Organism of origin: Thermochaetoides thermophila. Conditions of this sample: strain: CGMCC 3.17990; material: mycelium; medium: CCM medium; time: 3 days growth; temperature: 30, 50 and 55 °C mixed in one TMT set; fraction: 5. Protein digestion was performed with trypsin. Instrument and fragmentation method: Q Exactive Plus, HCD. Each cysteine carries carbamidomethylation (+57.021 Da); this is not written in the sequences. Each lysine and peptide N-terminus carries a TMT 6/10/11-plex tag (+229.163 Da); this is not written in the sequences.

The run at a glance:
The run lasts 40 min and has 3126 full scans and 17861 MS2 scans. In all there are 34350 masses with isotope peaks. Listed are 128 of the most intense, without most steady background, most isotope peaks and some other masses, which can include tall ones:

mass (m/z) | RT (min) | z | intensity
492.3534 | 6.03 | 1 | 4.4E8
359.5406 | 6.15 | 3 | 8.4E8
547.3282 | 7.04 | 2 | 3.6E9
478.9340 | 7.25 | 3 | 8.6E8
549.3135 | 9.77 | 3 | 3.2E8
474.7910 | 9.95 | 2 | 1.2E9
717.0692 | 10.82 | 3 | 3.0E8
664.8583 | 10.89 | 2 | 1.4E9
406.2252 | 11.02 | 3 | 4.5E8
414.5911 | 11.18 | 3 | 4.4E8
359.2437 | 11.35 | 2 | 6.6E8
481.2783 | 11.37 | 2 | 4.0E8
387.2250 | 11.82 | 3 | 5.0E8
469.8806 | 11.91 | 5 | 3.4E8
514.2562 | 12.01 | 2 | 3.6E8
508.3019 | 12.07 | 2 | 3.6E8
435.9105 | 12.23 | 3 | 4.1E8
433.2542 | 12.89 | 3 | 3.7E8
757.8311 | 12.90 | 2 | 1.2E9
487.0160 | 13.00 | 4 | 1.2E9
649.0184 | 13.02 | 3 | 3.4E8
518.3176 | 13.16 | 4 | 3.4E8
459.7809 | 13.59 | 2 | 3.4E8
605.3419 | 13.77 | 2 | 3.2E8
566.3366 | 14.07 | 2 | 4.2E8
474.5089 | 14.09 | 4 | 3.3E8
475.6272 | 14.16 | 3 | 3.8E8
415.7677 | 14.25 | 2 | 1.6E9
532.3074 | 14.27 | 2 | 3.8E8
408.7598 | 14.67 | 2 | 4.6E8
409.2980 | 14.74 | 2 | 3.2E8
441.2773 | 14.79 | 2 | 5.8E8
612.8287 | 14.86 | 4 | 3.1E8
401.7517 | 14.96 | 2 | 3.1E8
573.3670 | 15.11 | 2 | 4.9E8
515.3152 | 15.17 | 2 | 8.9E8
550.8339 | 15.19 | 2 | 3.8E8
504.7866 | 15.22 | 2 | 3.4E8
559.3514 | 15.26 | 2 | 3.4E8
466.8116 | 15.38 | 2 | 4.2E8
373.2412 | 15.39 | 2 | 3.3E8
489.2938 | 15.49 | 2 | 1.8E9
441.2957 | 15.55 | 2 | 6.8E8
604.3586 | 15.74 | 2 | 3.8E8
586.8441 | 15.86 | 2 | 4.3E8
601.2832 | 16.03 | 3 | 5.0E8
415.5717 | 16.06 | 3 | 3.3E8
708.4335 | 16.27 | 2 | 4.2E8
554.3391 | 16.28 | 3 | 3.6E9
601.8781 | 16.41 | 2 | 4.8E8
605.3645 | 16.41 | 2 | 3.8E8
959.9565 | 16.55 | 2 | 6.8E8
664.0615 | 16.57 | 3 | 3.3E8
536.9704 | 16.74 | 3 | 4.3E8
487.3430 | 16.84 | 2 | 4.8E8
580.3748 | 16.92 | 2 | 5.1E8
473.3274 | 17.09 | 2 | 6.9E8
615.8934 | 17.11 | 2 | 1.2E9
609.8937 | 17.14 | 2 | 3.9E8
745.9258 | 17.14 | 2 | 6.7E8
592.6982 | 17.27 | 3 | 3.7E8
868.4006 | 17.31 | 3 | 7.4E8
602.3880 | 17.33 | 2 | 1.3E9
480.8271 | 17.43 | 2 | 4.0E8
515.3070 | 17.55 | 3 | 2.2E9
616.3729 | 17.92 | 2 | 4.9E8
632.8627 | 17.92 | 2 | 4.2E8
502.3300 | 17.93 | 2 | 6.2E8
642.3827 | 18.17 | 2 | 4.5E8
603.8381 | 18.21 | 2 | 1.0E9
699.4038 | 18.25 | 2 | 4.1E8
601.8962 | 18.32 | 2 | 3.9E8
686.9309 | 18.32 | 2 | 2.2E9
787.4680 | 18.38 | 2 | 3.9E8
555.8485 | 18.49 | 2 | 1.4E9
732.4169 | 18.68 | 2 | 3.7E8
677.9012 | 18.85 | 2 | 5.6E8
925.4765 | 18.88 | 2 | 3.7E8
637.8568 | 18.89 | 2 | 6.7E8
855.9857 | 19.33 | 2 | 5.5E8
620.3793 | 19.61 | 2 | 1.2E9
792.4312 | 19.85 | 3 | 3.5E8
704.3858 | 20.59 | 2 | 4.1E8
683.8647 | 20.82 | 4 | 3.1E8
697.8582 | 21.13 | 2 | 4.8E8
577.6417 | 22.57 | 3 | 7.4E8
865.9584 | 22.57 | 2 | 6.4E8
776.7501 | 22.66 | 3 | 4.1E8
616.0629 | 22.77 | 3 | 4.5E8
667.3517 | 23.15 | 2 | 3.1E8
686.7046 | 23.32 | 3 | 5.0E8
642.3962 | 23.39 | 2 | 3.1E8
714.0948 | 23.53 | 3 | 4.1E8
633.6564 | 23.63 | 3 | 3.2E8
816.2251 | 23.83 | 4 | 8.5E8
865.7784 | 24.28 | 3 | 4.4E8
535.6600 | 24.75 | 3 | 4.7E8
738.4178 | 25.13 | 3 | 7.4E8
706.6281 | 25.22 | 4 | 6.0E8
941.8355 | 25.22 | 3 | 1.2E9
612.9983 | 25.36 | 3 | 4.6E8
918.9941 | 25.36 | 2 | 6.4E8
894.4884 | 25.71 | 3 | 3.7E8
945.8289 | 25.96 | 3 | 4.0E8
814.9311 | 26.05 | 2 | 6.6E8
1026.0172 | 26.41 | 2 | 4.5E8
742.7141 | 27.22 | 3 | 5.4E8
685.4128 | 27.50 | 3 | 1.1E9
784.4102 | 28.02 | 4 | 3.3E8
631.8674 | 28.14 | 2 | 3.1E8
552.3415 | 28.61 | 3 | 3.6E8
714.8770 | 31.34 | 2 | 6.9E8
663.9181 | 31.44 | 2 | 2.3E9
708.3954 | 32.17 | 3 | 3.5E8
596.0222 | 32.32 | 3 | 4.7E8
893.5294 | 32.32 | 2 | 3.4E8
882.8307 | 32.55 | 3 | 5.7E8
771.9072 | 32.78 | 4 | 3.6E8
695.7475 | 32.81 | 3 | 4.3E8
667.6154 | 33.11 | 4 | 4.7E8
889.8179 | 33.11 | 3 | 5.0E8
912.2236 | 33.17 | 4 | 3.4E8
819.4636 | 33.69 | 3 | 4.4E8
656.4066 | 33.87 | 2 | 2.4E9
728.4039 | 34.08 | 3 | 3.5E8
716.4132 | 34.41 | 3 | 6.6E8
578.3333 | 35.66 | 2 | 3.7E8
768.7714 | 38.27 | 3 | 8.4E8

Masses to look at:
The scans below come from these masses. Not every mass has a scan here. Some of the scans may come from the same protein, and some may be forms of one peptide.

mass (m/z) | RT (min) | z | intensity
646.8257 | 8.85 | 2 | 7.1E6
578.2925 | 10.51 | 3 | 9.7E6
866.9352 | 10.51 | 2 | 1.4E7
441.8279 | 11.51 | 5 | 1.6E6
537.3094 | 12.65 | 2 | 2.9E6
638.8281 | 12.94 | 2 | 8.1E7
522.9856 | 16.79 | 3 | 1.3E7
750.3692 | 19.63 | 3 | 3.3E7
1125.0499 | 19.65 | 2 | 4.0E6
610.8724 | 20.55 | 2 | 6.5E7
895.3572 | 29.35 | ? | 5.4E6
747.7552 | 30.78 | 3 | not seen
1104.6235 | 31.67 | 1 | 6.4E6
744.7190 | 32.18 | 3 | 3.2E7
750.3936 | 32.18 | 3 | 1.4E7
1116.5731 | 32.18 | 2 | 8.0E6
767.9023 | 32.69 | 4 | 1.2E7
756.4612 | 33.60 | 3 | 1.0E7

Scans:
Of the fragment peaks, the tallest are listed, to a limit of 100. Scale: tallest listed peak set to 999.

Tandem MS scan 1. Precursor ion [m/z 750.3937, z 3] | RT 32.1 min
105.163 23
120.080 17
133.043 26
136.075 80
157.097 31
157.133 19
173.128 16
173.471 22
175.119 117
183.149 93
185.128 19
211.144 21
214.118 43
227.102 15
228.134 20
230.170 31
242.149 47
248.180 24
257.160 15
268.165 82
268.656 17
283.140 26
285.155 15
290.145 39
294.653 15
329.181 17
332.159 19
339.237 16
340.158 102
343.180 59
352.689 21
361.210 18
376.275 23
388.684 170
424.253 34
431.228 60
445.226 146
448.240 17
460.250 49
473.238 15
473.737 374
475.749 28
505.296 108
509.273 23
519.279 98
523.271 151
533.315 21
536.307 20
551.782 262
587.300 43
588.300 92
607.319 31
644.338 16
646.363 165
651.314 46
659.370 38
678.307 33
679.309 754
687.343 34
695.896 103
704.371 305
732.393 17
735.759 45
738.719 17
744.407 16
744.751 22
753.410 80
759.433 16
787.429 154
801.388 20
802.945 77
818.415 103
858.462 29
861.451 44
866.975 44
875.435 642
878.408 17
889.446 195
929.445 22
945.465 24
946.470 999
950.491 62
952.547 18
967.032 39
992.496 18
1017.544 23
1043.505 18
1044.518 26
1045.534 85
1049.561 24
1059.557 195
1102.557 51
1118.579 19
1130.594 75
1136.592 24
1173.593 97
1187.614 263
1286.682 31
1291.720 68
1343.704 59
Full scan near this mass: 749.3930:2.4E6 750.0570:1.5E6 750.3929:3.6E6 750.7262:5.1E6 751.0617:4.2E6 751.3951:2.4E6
Proposed sequence: MSACP(ox)LGVGALAGNPFGIDR with an M+1 precursor
Estimated confidence: 90%
Other contenders: none
Protein: argininosuccinate lyase (CTHT_0047460, G0S9W9, Chaetomium thermophilum)
Peak assignments:
ion	m/z
y1 +R	175.119
y2 +D	290.145
y4 +GI	460.250
y5 +F	607.319
y6 +P	704.371
y6(2+)	352.689
y7 +N	818.415
y8 +G	875.435
y9 +A	946.470
y9(2+)	473.737
y10 +L	1059.557
y11 +A	1130.594
y12 +G	1187.614
y13 +V	1286.682
y14 +G	1343.704
b1 +M	361.210
b2 +S	448.240
b3 +A	519.279
b4 +C	679.309
y6-NH3	687.343
y7-NH3	801.388
y9-NH3	929.445
a4	651.314
GV internal	157.097
AL-CO internal	157.133
AL internal	185.128
GVG internal	214.118
VGA internal	228.134
GAL internal	242.149
GVGA internal	285.155
AGNP internal	340.158
imm. F	120.080
imm. C(cam)	133.043
tag ion	230.170

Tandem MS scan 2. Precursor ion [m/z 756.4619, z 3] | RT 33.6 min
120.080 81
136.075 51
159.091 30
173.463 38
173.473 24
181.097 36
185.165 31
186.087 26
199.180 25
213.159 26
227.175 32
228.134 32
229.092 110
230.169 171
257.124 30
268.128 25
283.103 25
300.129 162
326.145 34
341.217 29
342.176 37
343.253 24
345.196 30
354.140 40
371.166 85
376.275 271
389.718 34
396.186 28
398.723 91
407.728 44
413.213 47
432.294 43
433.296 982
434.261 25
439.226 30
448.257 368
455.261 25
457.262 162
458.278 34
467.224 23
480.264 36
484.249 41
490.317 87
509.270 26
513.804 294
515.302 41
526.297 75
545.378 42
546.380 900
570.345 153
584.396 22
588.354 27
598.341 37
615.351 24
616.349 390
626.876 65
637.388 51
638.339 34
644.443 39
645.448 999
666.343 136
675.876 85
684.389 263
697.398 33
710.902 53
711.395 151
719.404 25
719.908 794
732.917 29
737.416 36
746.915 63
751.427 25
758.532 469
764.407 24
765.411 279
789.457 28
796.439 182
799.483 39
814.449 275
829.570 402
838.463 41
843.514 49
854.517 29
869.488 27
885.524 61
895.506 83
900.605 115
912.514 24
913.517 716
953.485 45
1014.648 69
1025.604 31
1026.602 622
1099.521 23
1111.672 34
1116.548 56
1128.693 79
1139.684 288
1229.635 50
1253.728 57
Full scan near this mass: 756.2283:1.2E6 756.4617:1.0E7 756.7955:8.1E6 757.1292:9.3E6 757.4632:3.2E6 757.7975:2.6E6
Proposed sequence: DLGTPTVLINNAAIVIGK
Estimated confidence: 99%
Other contenders: none
Protein: Short-chain dehydrogenase/reductase-like protein (CTHT_0004550, G0RXW7, Chaetomium thermophilum)
Peak assignments:
ion	m/z
y1 +K	376.275
y2 +G	433.296
y3 +I	546.380
y4 +V	645.448
y5 +I	758.532
y6 +A	829.570
y7 +A	900.605
y8 +N	1014.648
y9 +N	1128.693
b1 +D	345.196
b2 +L	458.278
b3 +G	515.302
b4 +T	616.349
b6 +PT	814.449
b7 +V	913.517
b8 +L	1026.602
b9 +I	1139.684
b10 +N	1253.728
y9-NH3	1111.672
b4-H2O	598.341
b6-H2O	796.439
b7-H2O	895.506
a4	588.354
a7	885.524
VL-CO internal	185.165
NA internal	186.087
LI-CO internal	199.180
VL internal	213.159
LI internal	227.175
IN internal	228.134
NN internal	229.092
NAA internal	257.124
NNA internal	300.129
LIN internal	341.217
INN internal	342.176
NNAA internal	371.166
INNA internal	413.213
LINN internal	455.261
tag ion	230.169
Probable co-eluting peptide: LQITNWDEVVPALDAK [z=3] - b3 584.396, b5 799.483, y6 843.514, b8 1229.635

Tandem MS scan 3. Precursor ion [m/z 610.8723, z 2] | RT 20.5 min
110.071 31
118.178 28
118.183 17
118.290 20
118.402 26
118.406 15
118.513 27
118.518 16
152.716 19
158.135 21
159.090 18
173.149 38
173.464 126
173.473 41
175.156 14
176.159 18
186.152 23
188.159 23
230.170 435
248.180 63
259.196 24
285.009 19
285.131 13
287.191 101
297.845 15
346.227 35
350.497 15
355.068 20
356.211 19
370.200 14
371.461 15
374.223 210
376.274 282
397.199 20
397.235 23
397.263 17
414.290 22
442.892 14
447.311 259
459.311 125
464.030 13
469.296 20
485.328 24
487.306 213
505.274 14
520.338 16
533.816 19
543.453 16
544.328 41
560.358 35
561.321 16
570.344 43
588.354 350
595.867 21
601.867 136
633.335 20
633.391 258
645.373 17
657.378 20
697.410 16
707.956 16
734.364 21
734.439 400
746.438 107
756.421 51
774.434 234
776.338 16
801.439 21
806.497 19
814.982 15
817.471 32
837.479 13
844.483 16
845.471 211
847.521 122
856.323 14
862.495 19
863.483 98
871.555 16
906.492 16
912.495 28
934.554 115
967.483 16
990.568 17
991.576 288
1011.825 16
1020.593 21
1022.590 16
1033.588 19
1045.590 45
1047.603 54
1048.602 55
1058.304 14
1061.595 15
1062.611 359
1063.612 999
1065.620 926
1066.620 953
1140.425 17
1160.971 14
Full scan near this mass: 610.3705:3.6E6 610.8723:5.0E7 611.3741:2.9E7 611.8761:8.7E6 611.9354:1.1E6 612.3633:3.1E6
Proposed sequence: GSITWAK
Estimated confidence: 99%
Other contenders: none
Protein: argininosuccinate lyase (CTHT_0047460, G0S9W9, Chaetomium thermophilum)
Peak assignments:
ion	m/z
y1 +K	376.274
y2 +A	447.311
y3 +W	633.391
y4 +T	734.439
y5 +I	847.521
y6 +S	934.554
b1 +G	287.191
b2 +S	374.223
b3 +I	487.306
b4 +T	588.354
b5 +W	774.434
b6 +A	845.471
b2-H2O	356.211
b3-H2O	469.296
b4-H2O	570.344
b5-H2O	756.421
a1	259.196
a2	346.227
a3	459.311
a4	560.358
a5	746.438
a6	817.471
precursor-H2O(2+)	601.867
imm. W	159.090
tag ion	230.170

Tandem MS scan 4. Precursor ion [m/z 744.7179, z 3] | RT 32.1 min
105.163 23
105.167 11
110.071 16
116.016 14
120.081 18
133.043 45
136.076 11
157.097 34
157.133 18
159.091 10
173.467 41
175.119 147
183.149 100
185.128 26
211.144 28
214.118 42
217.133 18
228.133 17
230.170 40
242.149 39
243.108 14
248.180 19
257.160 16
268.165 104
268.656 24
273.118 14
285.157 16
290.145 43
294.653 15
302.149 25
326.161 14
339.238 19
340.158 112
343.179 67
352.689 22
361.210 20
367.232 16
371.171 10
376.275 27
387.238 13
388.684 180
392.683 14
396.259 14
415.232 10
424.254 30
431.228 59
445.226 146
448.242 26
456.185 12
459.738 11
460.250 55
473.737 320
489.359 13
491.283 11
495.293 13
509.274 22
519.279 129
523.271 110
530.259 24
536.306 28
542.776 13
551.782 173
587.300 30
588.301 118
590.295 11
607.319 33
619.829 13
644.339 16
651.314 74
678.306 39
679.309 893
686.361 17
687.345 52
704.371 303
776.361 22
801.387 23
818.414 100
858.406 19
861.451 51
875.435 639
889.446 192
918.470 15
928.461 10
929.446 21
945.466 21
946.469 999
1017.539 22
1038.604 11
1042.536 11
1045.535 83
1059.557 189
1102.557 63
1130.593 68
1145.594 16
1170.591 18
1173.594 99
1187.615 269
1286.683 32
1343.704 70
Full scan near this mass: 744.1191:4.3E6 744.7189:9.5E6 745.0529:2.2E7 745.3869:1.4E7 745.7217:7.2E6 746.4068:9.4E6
Proposed sequence: MSACPLGVGALAGNPFGIDR
Estimated confidence: 99%
Other contenders: none
Protein: argininosuccinate lyase (CTHT_0047460, G0S9W9, Chaetomium thermophilum)
Peak assignments:
ion	m/z
y1 +R	175.119
y2 +D	290.145
y4 +GI	460.250
y5 +F	607.319
y6 +P	704.371
y6(2+)	352.689
y7 +N	818.414
y8 +G	875.435
y9(2+) +A	473.737
y10 +L	1059.557
y11 +A	1130.593
y12 +G	1187.615
y14 +GV	1343.704
b1 +M	361.210
b2 +S	448.242
b3 +A	519.279
b4 +C	679.309
b5 +P	776.361
b6 +L	889.446
b7 +G	946.469
b8 +V	1045.535
b9 +G	1102.557
b10 +A	1173.594
b11 +L	1286.683
y2-NH3	273.118
y5-NH3	590.295
y6-H2O	686.361
y6-NH3	687.345
y7-NH3	801.387
y8-NH3	858.406
y9-NH3	929.446
y10-NH3	1042.536
y12-NH3	1170.591
b7-H2O	928.461
a3	491.283
a4	651.314
a6	861.451
a7	918.470
a8	1017.539
a10	1145.594
GV internal	157.097
AL-CO internal	157.133
PL-CO internal	183.149
AL internal	185.128
PL internal	211.144
GVG internal	214.118
VGA internal	228.133
GAL internal	242.149
AGN internal	243.108
PLG internal	268.165
GVGA internal	285.157
PFG internal	302.149
AGNP internal	340.158
PLGV internal	367.232
PFGI internal	415.232
PLGVG internal	424.254
PLGVGA internal	495.293
PFGID internal	530.259
imm. F	120.081
imm. C(cam)	133.043
tag ion	230.170

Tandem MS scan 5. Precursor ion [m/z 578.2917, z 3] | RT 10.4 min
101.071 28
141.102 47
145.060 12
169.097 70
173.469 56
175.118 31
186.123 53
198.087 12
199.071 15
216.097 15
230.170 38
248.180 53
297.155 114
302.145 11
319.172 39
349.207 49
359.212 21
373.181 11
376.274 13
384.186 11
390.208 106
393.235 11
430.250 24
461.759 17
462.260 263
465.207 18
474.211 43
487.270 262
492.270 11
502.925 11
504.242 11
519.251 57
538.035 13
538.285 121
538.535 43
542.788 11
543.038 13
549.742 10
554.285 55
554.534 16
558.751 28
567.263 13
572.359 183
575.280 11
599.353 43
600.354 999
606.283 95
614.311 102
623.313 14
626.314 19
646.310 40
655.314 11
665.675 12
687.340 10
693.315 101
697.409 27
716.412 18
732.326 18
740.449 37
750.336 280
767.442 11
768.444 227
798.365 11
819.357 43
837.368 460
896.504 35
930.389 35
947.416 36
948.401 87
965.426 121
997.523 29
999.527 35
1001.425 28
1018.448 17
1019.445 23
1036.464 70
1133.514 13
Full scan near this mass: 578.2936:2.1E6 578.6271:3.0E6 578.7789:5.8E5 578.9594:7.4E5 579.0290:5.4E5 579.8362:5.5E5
Proposed sequence: EAGLPAQSGSSEAGSR
Estimated confidence: 99%
Other contenders: none
Protein: Cytochrome b mRNA-processing protein 4 (CTHT_0014400, G0S1Q1, Chaetomium thermophilum)
Peak assignments:
ion	m/z
y1 +R	175.118
y3 +GS	319.172
y4 +A	390.208
y5 +E	519.251
y6 +S	606.283
y7 +S	693.315
y8 +G	750.336
y9 +S	837.368
y10 +Q	965.426
y11 +A	1036.464
y12 +P	1133.514
y12(2+)	567.263
b1 +E	359.212
b2 +A	430.250
b3 +G	487.270
b4 +L	600.354
b5 +P	697.409
b6 +A	768.444
b7 +Q	896.504
y3-NH3	302.145
y4-NH3	373.181
y8-H2O	732.326
y9-H2O	819.357
y10-H2O	947.416
y10-NH3	948.401
y10-H2O(2+)	474.211
y11-H2O	1018.448
y11-NH3	1019.445
y12-NH3(2+)	558.751
a4	572.359
a6	740.449
PA-CO internal	141.102
SG internal	145.060
PA internal	169.097
QS-H2O internal	198.087
QS internal	216.097
PAQ internal	297.155
PAQS internal	384.186
imm. Q	101.071
tag ion	230.170

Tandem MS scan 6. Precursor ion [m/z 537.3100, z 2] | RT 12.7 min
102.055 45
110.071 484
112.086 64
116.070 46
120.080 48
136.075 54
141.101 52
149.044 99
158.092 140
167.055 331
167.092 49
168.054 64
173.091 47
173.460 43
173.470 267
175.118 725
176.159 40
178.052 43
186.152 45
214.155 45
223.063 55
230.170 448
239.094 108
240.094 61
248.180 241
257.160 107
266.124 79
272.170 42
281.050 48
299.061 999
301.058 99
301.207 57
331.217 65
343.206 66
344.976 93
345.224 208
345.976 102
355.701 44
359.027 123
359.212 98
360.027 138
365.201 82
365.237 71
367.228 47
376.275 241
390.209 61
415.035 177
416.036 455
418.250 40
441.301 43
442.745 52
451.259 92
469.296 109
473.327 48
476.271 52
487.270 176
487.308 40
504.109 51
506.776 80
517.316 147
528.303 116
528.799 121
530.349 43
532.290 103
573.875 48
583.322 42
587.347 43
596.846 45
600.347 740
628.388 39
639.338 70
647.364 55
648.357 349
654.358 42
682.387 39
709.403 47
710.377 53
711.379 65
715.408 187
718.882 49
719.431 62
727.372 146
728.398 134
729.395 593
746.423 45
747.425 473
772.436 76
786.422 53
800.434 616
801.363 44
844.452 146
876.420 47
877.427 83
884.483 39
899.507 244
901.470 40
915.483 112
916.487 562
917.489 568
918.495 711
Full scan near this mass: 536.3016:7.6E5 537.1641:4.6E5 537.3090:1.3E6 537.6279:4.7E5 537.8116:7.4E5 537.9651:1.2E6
Proposed sequence: EQLEAVR
Estimated confidence: 98%
Other contenders: none
Protein: Putative vacuolar protein sorting-associated protein (CTHT_0023300, G0S4R9, Chaetomium thermophilum)
Peak assignments:
ion	m/z
y1 +R	175.118
y3 +AV	345.224
y5 +LE	587.347
y6 +Q	715.408
b1 +E	359.212
b2 +Q	487.270
b4 +LE	729.395
b5 +A	800.434
b6 +V	899.507
y1-NH3	158.092
y2-NH3	257.160
b3-NH3	583.322
b4-H2O	711.379
a1	331.217
a5	772.436
precursor-H2O(2+)	528.303
precursor-NH3(2+)	528.799
imm. E	102.055
imm. R-NH3	112.086
tag ion	230.170

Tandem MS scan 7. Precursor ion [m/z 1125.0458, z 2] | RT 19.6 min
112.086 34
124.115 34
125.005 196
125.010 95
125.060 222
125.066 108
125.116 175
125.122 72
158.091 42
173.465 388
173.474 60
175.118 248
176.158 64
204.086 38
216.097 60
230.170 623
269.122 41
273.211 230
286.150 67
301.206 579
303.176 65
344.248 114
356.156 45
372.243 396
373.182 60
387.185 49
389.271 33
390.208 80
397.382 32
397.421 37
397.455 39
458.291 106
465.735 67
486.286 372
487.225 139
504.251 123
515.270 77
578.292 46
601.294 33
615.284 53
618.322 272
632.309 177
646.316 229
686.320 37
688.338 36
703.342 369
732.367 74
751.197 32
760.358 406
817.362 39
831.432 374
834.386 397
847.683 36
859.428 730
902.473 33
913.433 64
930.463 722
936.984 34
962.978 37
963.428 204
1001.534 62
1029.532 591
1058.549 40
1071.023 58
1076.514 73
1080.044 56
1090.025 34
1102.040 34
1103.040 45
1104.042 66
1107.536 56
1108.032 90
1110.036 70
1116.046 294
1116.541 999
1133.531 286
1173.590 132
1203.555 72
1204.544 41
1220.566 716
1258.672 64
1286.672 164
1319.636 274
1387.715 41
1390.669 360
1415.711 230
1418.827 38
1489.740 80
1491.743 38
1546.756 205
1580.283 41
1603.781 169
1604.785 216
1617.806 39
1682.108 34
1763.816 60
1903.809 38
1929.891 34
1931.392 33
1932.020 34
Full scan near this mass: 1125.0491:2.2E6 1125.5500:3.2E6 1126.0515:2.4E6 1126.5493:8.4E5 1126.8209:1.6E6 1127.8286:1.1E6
Proposed sequence: AANCGGVAVSGLEMAQNSQR
Estimated confidence: 99%
Other contenders: none
Protein: Glutamate dehydrogenase (CTHT_0027970, G0S7F6, Chaetomium thermophilum)
Peak assignments:
ion	m/z
y1 +R	175.118
y2 +Q	303.176
y3 +S	390.208
y4 +N	504.251
y5 +Q	632.309
y7 +MA	834.386
y8 +E	963.428
y9 +L	1076.514
y10 +G	1133.531
y11 +S	1220.566
y12 +V	1319.636
y13 +A	1390.669
y14 +V	1489.740
y16 +GG	1603.781
y17 +C	1763.816
b1 +A	301.206
b2 +A	372.243
b3 +N	486.286
b4 +C	646.316
b5 +G	703.342
b6 +G	760.358
b7 +V	859.428
b8 +A	930.463
b9 +V	1029.532
b11 +SG	1173.590
b12 +L	1286.672
b13 +E	1415.711
b14 +M	1546.756
y1-NH3	158.091
y2-NH3	286.150
y3-NH3	373.182
y4-NH3	487.225
y5-NH3	615.284
y7-NH3	817.362
b8-NH3	913.433
b18-NH3	1929.891
a1	273.211
a2	344.248
a3	458.291
a4	618.322
a6	732.367
a7	831.432
a8	902.473
a9	1001.534
a12	1258.672
a13	1387.715
precursor-H2O(2+)	1116.046
precursor-NH3(2+)	1116.541
SQ internal	216.097
SGLE internal	387.185
imm. R-NH3	112.086
tag ion	230.170
y16 iso1	1604.785

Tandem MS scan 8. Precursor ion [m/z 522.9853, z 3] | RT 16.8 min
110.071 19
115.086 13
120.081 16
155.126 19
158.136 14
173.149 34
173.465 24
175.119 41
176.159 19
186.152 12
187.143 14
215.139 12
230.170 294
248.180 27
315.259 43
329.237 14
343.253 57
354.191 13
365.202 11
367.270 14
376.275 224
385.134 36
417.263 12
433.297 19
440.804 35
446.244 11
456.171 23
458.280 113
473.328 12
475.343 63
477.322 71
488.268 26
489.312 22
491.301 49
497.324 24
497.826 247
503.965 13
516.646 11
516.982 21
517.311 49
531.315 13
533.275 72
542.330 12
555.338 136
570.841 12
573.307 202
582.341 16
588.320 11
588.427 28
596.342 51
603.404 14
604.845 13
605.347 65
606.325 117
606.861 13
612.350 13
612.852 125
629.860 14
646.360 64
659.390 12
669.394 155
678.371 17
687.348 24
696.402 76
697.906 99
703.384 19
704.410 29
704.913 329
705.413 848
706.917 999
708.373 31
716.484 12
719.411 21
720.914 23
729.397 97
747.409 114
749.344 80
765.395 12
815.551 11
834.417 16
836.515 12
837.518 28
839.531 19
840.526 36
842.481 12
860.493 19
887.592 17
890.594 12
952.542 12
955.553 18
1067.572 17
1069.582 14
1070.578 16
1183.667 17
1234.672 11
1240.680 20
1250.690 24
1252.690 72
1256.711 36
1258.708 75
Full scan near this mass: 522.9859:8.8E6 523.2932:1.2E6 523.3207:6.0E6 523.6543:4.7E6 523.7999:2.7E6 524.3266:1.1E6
Proposed sequence: IDDNFKK
Estimated confidence: 99%
Other contenders: none
Protein: Secretory phospholipase A2 (CTHT_0010400, G0S0L1, Chaetomium thermophilum)
Peak assignments:
ion	m/z
y1 +K	376.275
y2(2+) +K	367.270
y3(2+) +F	440.804
y4(2+) +N	497.826
y5(2+) +D	555.338
y6(2+) +D	612.852
b1 +I	343.253
b2 +D	458.280
b3 +D	573.307
b4 +N	687.348
b5 +F	834.417
b6(2+) +K	596.342
y4-NH3(2+)	489.312
a1	315.259
precursor-H2O(3+)	516.982
precursor-NH3(3+)	517.311
imm. F	120.081
tag ion	230.170

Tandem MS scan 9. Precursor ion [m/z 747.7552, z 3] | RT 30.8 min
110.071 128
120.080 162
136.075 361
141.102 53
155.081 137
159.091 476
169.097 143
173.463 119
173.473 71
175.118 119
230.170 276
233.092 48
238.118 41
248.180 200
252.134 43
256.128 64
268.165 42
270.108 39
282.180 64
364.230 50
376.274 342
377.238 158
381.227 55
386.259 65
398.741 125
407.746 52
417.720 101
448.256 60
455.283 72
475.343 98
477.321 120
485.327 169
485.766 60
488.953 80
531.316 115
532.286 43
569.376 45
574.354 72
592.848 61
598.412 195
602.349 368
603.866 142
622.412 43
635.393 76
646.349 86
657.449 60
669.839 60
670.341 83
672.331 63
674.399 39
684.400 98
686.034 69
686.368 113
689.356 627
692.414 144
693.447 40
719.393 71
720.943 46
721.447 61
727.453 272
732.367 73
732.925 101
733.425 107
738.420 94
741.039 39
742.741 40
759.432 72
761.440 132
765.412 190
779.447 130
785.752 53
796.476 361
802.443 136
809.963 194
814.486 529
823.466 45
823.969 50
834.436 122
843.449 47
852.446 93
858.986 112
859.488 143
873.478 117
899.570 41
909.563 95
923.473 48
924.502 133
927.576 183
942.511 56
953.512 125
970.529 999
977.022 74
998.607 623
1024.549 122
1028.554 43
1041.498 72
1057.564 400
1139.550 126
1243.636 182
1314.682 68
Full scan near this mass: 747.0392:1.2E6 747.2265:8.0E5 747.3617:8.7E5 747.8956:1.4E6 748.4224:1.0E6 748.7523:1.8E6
Proposed sequence: GVVIESIAWSPALPTQSTR
Estimated confidence: 90%
Other contenders: none
Protein: Putative vacuolar protein sorting-associated protein (CTHT_0023300, G0S4R9, Chaetomium thermophilum)
Peak assignments:
ion	m/z
y1 +R	175.118
y6	689.356
y7 +L	802.443
y8 +A	873.478
y9 +P	970.529
y9(2+)	485.766
y10 +S	1057.564
y11 +W	1243.636
y12 +A	1314.682
b2 +GV	386.259
b3 +V	485.327
b4 +I	598.412
b5 +E	727.453
b6 +S	814.486
b7 +I	927.576
b8 +A	998.607
y6-NH3	672.331
y9-NH3	953.512
b6-H2O	796.476
b7-H2O	909.563
a7	899.570
PA-CO internal	141.102
PA internal	169.097
SPA-H2O internal	238.118
SPA internal	256.128
PAL internal	282.180
imm. W	159.091
tag ion	230.170

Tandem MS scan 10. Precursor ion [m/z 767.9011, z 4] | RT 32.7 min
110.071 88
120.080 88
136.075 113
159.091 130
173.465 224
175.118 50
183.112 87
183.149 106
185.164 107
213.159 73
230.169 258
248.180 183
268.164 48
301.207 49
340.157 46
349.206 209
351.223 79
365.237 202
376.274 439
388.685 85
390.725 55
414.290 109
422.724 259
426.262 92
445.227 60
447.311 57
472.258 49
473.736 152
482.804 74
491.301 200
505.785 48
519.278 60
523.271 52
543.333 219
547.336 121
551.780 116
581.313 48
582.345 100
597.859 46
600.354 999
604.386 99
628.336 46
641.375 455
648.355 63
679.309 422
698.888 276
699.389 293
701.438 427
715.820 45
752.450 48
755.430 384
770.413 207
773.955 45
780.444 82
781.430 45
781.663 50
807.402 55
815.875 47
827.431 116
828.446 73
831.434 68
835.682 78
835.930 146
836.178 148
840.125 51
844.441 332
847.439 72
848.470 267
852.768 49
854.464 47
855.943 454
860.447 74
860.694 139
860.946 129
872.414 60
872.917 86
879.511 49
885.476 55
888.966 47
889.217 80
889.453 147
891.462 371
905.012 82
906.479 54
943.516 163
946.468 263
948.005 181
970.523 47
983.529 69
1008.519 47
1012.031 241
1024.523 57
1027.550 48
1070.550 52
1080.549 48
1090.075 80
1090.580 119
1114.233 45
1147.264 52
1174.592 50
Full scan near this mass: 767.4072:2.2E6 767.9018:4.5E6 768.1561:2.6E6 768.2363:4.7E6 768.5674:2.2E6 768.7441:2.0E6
Proposed sequence: MSACPLGVGALAGNPFGIDREFMAK with an M+1 precursor
Estimated confidence: 99%
Other contenders: none
Protein: argininosuccinate lyase (CTHT_0047460, G0S9W9, Chaetomium thermophilum)
Peak assignments:
ion	m/z
y1 +K	376.274
y2 +A	447.311
y5 +EFM	854.464
y6(2+) +R	505.785
y9(2+) +GID	648.355
y11(2+) +PF	770.413
y12(2+) +N	827.431
y13(2+) +G	855.943
y14(2+) +A	891.462
y15(2+) +L	948.005
y16(2+) +A	983.529
y17(2+) +G	1012.031
y19(2+) +GV	1090.075
b3 +MSA	519.278
b4 +C	679.309
b6 +PL	889.453
b7 +G	946.468
PLG internal	268.164
imm. F	120.080
tag ion	230.169
y19(2+) iso1	1090.580

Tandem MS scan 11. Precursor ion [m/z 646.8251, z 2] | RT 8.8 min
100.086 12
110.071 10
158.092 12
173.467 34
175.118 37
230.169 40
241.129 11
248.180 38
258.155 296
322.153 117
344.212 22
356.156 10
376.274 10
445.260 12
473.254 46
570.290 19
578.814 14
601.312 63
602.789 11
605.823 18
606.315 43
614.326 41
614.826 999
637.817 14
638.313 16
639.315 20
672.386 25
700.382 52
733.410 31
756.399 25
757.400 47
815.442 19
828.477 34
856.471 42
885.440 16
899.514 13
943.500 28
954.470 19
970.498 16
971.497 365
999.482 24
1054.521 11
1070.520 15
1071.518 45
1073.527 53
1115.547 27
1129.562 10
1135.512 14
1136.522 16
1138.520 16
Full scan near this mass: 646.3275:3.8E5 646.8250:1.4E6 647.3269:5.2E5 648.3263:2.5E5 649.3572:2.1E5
Proposed sequence: NEQVGVDM(ox)R
Estimated confidence: 99%
Other contenders: none
Protein: argininosuccinate lyase (CTHT_0047460, G0S9W9, Chaetomium thermophilum)
Peak assignments:
ion	m/z
y1 +R	175.118
y2 +M(ox)	322.153
b1 +N	344.212
b2 +E	473.254
b3 +Q	601.312
b4 +V	700.382
b5 +G	757.400
b6 +V	856.471
b7 +D	971.497
y1-NH3	158.092
y2-CH4SO	258.155
y7-CH4SO	756.399
y8-CH4SO	885.440
b7-NH3	954.470
a2	445.260
a4	672.386
a6	828.477
a7	943.500
precursor-CH4SO(2+)	614.826
precursor-H2O(2+)	637.817
precursor-NH3(2+)	638.313
tag ion	230.169

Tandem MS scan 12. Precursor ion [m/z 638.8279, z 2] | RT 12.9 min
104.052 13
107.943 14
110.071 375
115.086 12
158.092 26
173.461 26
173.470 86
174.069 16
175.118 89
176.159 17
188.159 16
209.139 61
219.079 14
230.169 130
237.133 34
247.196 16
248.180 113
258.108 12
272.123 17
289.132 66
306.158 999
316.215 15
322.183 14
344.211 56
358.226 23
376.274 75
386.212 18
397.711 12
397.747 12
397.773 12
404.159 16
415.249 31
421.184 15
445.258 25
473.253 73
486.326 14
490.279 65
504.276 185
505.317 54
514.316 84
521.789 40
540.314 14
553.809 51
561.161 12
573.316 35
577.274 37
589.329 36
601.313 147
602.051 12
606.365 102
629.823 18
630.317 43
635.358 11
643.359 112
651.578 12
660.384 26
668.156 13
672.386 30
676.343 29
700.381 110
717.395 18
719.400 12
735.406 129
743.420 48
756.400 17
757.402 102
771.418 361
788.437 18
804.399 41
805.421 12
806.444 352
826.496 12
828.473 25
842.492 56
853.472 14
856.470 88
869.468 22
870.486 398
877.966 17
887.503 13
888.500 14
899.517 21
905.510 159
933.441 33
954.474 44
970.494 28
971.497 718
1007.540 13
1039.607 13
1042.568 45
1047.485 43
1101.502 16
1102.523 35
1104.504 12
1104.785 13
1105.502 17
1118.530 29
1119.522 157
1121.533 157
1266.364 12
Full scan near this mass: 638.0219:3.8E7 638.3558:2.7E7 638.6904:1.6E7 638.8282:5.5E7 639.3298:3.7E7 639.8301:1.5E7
Compared with scan 11, this peptide measures about 15.99 Da lighter. Shared peaks include that scan's b1, b2, b3, b4, b5, b6, b7 and y1. Moved by the same mass: scan 11's y2 to 306.158.
Proposed sequence: NEQVGVDMR
Estimated confidence: 99%
Other contenders: none
Protein: argininosuccinate lyase (CTHT_0047460, G0S9W9, Chaetomium thermophilum)
Peak assignments:
ion	m/z
y1 +R	175.118
y2 +M	306.158
y3 +D	421.184
y5 +GV	577.274
y6 +V	676.343
y7 +Q	804.399
y8 +E	933.441
b1 +N	344.211
b2 +E	473.253
b3 +Q	601.313
b4 +V	700.381
b5 +G	757.402
b6 +V	856.470
b7 +D	971.497
y1-NH3	158.092
y2-NH3	289.132
y3-NH3	404.159
b7-NH3	954.474
a1	316.215
a2	445.258
a3	573.316
a4	672.386
a6	828.473
precursor-H2O(2+)	629.823
precursor-NH3(2+)	630.317
EQ internal	258.108
GVD internal	272.123
imm. M	104.052
tag ion	230.169
Probable co-eluting peptide: QGVEQVHVAETEK [z=3] - y1 376.274, b2 415.249, y2 505.317, b3 514.316, y3 606.365, b4 643.359, y4 735.406, b5 771.418, y5 806.444, b6 870.486, y6 905.510, b7 1007.540, y7 1042.568

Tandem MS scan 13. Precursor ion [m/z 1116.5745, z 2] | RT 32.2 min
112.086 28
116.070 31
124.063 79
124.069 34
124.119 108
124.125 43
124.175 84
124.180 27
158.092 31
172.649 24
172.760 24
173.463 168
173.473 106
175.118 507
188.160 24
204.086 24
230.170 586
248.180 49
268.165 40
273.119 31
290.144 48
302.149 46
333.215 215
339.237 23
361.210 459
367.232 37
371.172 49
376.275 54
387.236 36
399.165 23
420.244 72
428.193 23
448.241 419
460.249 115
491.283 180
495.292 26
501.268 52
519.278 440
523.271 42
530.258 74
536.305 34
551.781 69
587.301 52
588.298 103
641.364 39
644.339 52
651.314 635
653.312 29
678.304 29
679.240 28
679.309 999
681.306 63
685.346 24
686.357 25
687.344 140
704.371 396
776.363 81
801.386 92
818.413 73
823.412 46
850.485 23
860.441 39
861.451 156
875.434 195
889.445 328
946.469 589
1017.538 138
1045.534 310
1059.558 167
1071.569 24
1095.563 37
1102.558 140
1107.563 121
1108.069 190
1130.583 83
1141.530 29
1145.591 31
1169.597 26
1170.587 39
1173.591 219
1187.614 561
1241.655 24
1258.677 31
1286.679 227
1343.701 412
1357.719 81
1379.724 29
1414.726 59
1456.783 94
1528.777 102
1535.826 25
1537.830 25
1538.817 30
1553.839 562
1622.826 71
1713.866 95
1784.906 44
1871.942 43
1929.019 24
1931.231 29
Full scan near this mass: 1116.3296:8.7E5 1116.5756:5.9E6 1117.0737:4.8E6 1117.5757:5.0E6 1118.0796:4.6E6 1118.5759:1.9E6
The same neutral mass as scan 4, in a different charge state and at about the same time. Shared peaks include scan 4's y4, y6, y7, y8, y10, y11, y12 and y14.
Proposed sequence: MSACPLGVGALAGNPFGIDR
Estimated confidence: 99%
Other contenders: none
Protein: argininosuccinate lyase (CTHT_0047460, G0S9W9, Chaetomium thermophilum)
Peak assignments:
ion	m/z
y1 +R	175.118
y2 +D	290.144
y4 +GI	460.249
y6 +PF	704.371
y7 +N	818.413
y8 +G	875.434
y10 +LA	1059.558
y11 +A	1130.583
y12 +G	1187.614
y14 +GV	1343.701
y15 +L	1456.783
y16 +P	1553.839
y17 +C	1713.866
y18 +A	1784.906
y19 +S	1871.942
b1 +M	361.210
b2 +S	448.241
b3 +A	519.278
b4 +C	679.309
b5 +P	776.363
b6 +L	889.445
b7 +G	946.469
b8 +V	1045.534
b9 +G	1102.558
b10 +A	1173.591
b11 +L	1286.679
b12 +A	1357.719
b13 +G	1414.726
b14 +N	1528.777
y1-NH3	158.092
y2-NH3	273.119
y6-H2O	686.357
y6-NH3	687.344
y7-NH3	801.386
y12-H2O	1169.597
y12-NH3	1170.587
y16-H2O	1535.826
b3-H2O	501.268
a1	333.215
a2	420.244
a3	491.283
a4	651.314
a6	861.451
a8	1017.538
a10	1145.591
a11	1258.677
precursor-H2O(2+)	1107.563
precursor-NH3(2+)	1108.069
PLG internal	268.165
PFG internal	302.149
PLGV internal	367.232
CPL internal	371.172
CPLG internal	428.193
PLGVGA internal	495.292
PFGID internal	530.258
imm. R-NH3	112.086
tag ion	230.170

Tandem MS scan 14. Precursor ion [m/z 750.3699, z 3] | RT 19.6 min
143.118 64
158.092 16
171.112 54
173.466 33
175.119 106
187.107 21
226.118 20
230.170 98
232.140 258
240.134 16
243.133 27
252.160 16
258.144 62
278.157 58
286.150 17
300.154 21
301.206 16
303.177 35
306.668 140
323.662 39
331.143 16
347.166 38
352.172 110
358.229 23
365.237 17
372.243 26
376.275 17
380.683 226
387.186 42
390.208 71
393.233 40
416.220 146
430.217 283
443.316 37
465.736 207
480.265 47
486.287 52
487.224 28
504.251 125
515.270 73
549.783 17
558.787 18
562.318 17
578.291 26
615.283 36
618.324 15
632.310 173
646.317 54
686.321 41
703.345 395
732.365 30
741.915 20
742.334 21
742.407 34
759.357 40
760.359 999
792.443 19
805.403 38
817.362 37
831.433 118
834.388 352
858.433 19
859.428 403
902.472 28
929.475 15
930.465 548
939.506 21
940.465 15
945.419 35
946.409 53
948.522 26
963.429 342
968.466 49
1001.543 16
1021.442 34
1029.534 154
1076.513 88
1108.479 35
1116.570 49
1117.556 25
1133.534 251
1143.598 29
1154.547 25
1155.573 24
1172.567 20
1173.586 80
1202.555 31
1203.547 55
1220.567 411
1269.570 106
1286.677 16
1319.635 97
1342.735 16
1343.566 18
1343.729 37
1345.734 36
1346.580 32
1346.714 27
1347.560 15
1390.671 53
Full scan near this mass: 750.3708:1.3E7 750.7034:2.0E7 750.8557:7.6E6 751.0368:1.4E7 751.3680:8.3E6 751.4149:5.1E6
The same neutral mass as scan 7, in a different charge state and at about the same time. Recurring here: that scan's y5, y7, y8, y9, y10, y11, y12 and y13.
Proposed sequence: AANCGGVAVSGLEMAQNSQR
Estimated confidence: 99%
Other contenders: none
Protein: Glutamate dehydrogenase (CTHT_0027970, G0S7F6, Chaetomium thermophilum)
Peak assignments:
ion	m/z
y1 +R	175.119
y2 +Q	303.177
y3 +S	390.208
y4 +N	504.251
y5 +Q	632.310
y7 +MA	834.388
y8 +E	963.429
y9 +L	1076.513
y10 +G	1133.534
y11 +S	1220.567
y12 +V	1319.635
y13 +A	1390.671
b1 +A	301.206
b2 +A	372.243
b3 +N	486.287
b4 +C	646.317
b5 +G	703.345
b6 +G	760.359
b7 +V	859.428
b8 +A	930.465
b9 +V	1029.534
b10 +S	1116.570
b11 +G	1173.586
b12 +L	1286.677
y1-NH3	158.092
y2-NH3	286.150
y4-NH3	487.224
y5-NH3	615.283
y7-NH3	817.362
y8-H2O	945.419
y8-NH3	946.409
y11-H2O	1202.555
y11-NH3	1203.547
b11-H2O	1155.573
a4	618.324
a6	732.365
a7	831.433
a8	902.472
a9	1001.543
VA-CO internal	143.118
VA internal	171.112
VS internal	187.107
AVS-H2O internal	240.134
LE internal	243.133
AVS internal	258.144
GLE internal	300.154
MAQ internal	331.143
SGLE internal	387.186
tag ion	230.170
Probable co-eluting peptide: QGFFGGNSTK [z=2] - y1 376.275, b3 562.318, y6 792.443, y7 939.506, y9 1143.598

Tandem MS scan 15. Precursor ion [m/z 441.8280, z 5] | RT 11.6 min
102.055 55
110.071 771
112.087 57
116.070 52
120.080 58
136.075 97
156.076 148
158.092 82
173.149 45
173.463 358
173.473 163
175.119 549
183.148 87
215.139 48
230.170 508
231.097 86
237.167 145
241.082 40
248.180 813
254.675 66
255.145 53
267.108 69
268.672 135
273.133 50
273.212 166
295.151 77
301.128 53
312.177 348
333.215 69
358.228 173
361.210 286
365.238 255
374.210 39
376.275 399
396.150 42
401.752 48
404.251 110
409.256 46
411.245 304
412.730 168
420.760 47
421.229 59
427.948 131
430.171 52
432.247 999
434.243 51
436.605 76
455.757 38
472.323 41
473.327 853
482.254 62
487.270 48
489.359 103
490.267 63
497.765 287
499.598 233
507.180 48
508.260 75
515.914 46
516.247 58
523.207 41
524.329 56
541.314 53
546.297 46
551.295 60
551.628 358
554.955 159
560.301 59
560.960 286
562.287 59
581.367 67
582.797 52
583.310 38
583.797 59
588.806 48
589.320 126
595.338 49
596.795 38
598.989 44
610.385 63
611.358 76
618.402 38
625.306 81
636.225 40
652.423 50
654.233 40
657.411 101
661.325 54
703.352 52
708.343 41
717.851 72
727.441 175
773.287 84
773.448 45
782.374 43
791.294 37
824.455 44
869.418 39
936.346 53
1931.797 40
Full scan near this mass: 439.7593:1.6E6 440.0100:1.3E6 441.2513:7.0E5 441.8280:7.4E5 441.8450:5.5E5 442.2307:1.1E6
Proposed sequence: MAPIEEEHEHYHPK
Estimated confidence: 99%
Other contenders: none
Protein: NADH-ubiquinone oxidoreductase-like protein (CTHT_0016630, G0S2B3, Chaetomium thermophilum)
Peak assignments:
ion	m/z
y1 +K	376.275
y2 +P	473.327
y2(2+)	237.167
y3 +H	610.385
y4 +Y	773.448
y5(2+) +H	455.757
y7(2+) +HE	588.806
y9(2+) +EE	717.851
y10(2+) +E	782.374
b1 +M	361.210
b2 +A	432.247
a1	333.215
a2	404.251
EEH internal	396.150
EHY internal	430.171
imm. E	102.055
imm. H	110.071
imm. Y	136.075
tag ion	230.170

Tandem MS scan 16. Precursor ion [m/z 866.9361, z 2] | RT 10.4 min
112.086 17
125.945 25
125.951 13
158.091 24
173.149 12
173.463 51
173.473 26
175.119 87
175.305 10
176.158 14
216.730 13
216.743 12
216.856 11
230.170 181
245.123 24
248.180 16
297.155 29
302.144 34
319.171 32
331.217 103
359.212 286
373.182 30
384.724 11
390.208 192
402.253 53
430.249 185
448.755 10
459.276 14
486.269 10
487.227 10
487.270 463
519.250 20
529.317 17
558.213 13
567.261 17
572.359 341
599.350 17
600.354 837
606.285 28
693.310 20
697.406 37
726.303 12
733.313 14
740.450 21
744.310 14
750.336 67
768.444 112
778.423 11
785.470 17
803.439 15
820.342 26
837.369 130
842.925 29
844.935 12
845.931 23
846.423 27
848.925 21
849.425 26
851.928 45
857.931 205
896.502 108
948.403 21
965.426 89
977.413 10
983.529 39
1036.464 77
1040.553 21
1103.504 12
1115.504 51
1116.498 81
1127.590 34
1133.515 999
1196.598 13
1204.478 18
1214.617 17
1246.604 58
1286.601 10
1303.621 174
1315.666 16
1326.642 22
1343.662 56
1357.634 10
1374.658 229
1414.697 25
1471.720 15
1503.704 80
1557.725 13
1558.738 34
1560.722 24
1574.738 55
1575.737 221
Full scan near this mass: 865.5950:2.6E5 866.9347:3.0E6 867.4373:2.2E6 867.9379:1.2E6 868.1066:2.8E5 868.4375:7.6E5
The same neutral mass as scan 5, in a different charge state and at about the same time. The peaks in common include that scan's y6, y7, y8, y9, y10, y11, y12 and y12(2+).
Proposed sequence: EAGLPAQSGSSEAGSR
Estimated confidence: 99%
Other contenders: none
Protein: Cytochrome b mRNA-processing protein 4 (CTHT_0014400, G0S1Q1, Chaetomium thermophilum)
Peak assignments:
ion	m/z
y1 +R	175.119
y3 +GS	319.171
y4 +A	390.208
y5 +E	519.250
y6 +S	606.285
y7 +S	693.310
y8 +G	750.336
y9 +S	837.369
y10 +Q	965.426
y11 +A	1036.464
y12 +P	1133.515
y12(2+)	567.261
y13 +L	1246.604
y14 +G	1303.621
y15 +A	1374.658
b1 +E	359.212
b2 +A	430.249
b3 +G	487.270
b4 +L	600.354
b5 +P	697.406
b6 +A	768.444
b7 +Q	896.502
b8 +S	983.529
b9 +G	1040.553
b10 +S	1127.590
b11 +S	1214.617
b12 +E	1343.662
b13 +A	1414.697
b14 +G	1471.720
b15 +S	1558.738
y1-NH3	158.091
y2-NH3	245.123
y3-NH3	302.144
y4-NH3	373.182
y8-NH3	733.313
y9-NH3	820.342
y10-NH3	948.403
y12-H2O	1115.504
y12-NH3	1116.498
y14-NH3	1286.601
y15-NH3	1357.634
b11-H2O	1196.598
b12-NH3	1326.642
a1	331.217
a2	402.253
a3	459.276
a4	572.359
a6	740.450
a12	1315.666
precursor-H2O(2+)	857.931
PAQ internal	297.155
imm. R-NH3	112.086
tag ion	230.170

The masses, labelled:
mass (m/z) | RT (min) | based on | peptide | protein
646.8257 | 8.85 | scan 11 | NEQVGVDM(ox)R | argininosuccinate lyase (G0S9W9)
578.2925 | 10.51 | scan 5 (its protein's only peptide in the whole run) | EAGLPAQSGSSEAGSR | Cytochrome b mRNA-processing protein 4 (G0S1Q1) (rests on one peptide)
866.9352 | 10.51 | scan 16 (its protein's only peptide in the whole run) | EAGLPAQSGSSEAGSR | Cytochrome b mRNA-processing protein 4 (G0S1Q1) (rests on one peptide)
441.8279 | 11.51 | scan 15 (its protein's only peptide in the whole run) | MAPIEEEHEHYHPK | NADH-ubiquinone oxidoreductase-like protein (G0S2B3) (rests on one peptide)
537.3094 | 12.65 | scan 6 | EQLEAVR | Putative vacuolar protein sorting-associated protein (G0S4R9)
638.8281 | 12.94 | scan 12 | NEQVGVDMR | argininosuccinate lyase (G0S9W9)
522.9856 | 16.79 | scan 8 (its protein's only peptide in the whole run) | IDDNFKK | Secretory phospholipase A2 (G0S0L1) (rests on one peptide)
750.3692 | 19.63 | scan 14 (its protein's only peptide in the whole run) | AANCGGVAVSGLEMAQNSQR | Glutamate dehydrogenase (G0S7F6) (rests on one peptide)
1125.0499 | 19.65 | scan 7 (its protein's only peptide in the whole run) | AANCGGVAVSGLEMAQNSQR | Glutamate dehydrogenase (G0S7F6) (rests on one peptide)
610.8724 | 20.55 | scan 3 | GSITWAK | argininosuccinate lyase (G0S9W9)
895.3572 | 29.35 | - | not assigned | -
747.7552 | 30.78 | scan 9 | GVVIESIAWSPALPTQSTR | Putative vacuolar protein sorting-associated protein (G0S4R9)
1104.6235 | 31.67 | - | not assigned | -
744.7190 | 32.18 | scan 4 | MSACPLGVGALAGNPFGIDR | argininosuccinate lyase (G0S9W9)
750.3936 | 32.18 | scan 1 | MSACP(ox)LGVGALAGNPFGIDR with an M+1 precursor | argininosuccinate lyase (G0S9W9)
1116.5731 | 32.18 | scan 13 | MSACPLGVGALAGNPFGIDR | argininosuccinate lyase (G0S9W9)
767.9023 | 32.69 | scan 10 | MSACPLGVGALAGNPFGIDREFMAK with an M+1 precursor | argininosuccinate lyase (G0S9W9)
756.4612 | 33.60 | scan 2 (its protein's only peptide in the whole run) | DLGTPTVLINNAAIVIGK | Short-chain dehydrogenase/reductase-like protein (G0RXW7) (rests on one peptide)

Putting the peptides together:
- Scans 1, 3, 4, 10, 11, 12 and 13: 4 peptides of argininosuccinate lyase (CTHT_0047460, G0S9W9, Chaetomium thermophilum). These scans cover residues 47-53, 121-129 and 201-225 of its 471 residues.
- Scans 6 and 9: 2 peptides of Putative vacuolar protein sorting-associated protein (CTHT_0023300, G0S4R9, Chaetomium thermophilum). These scans cover residues 127-145 and 534-540 of its 968 residues.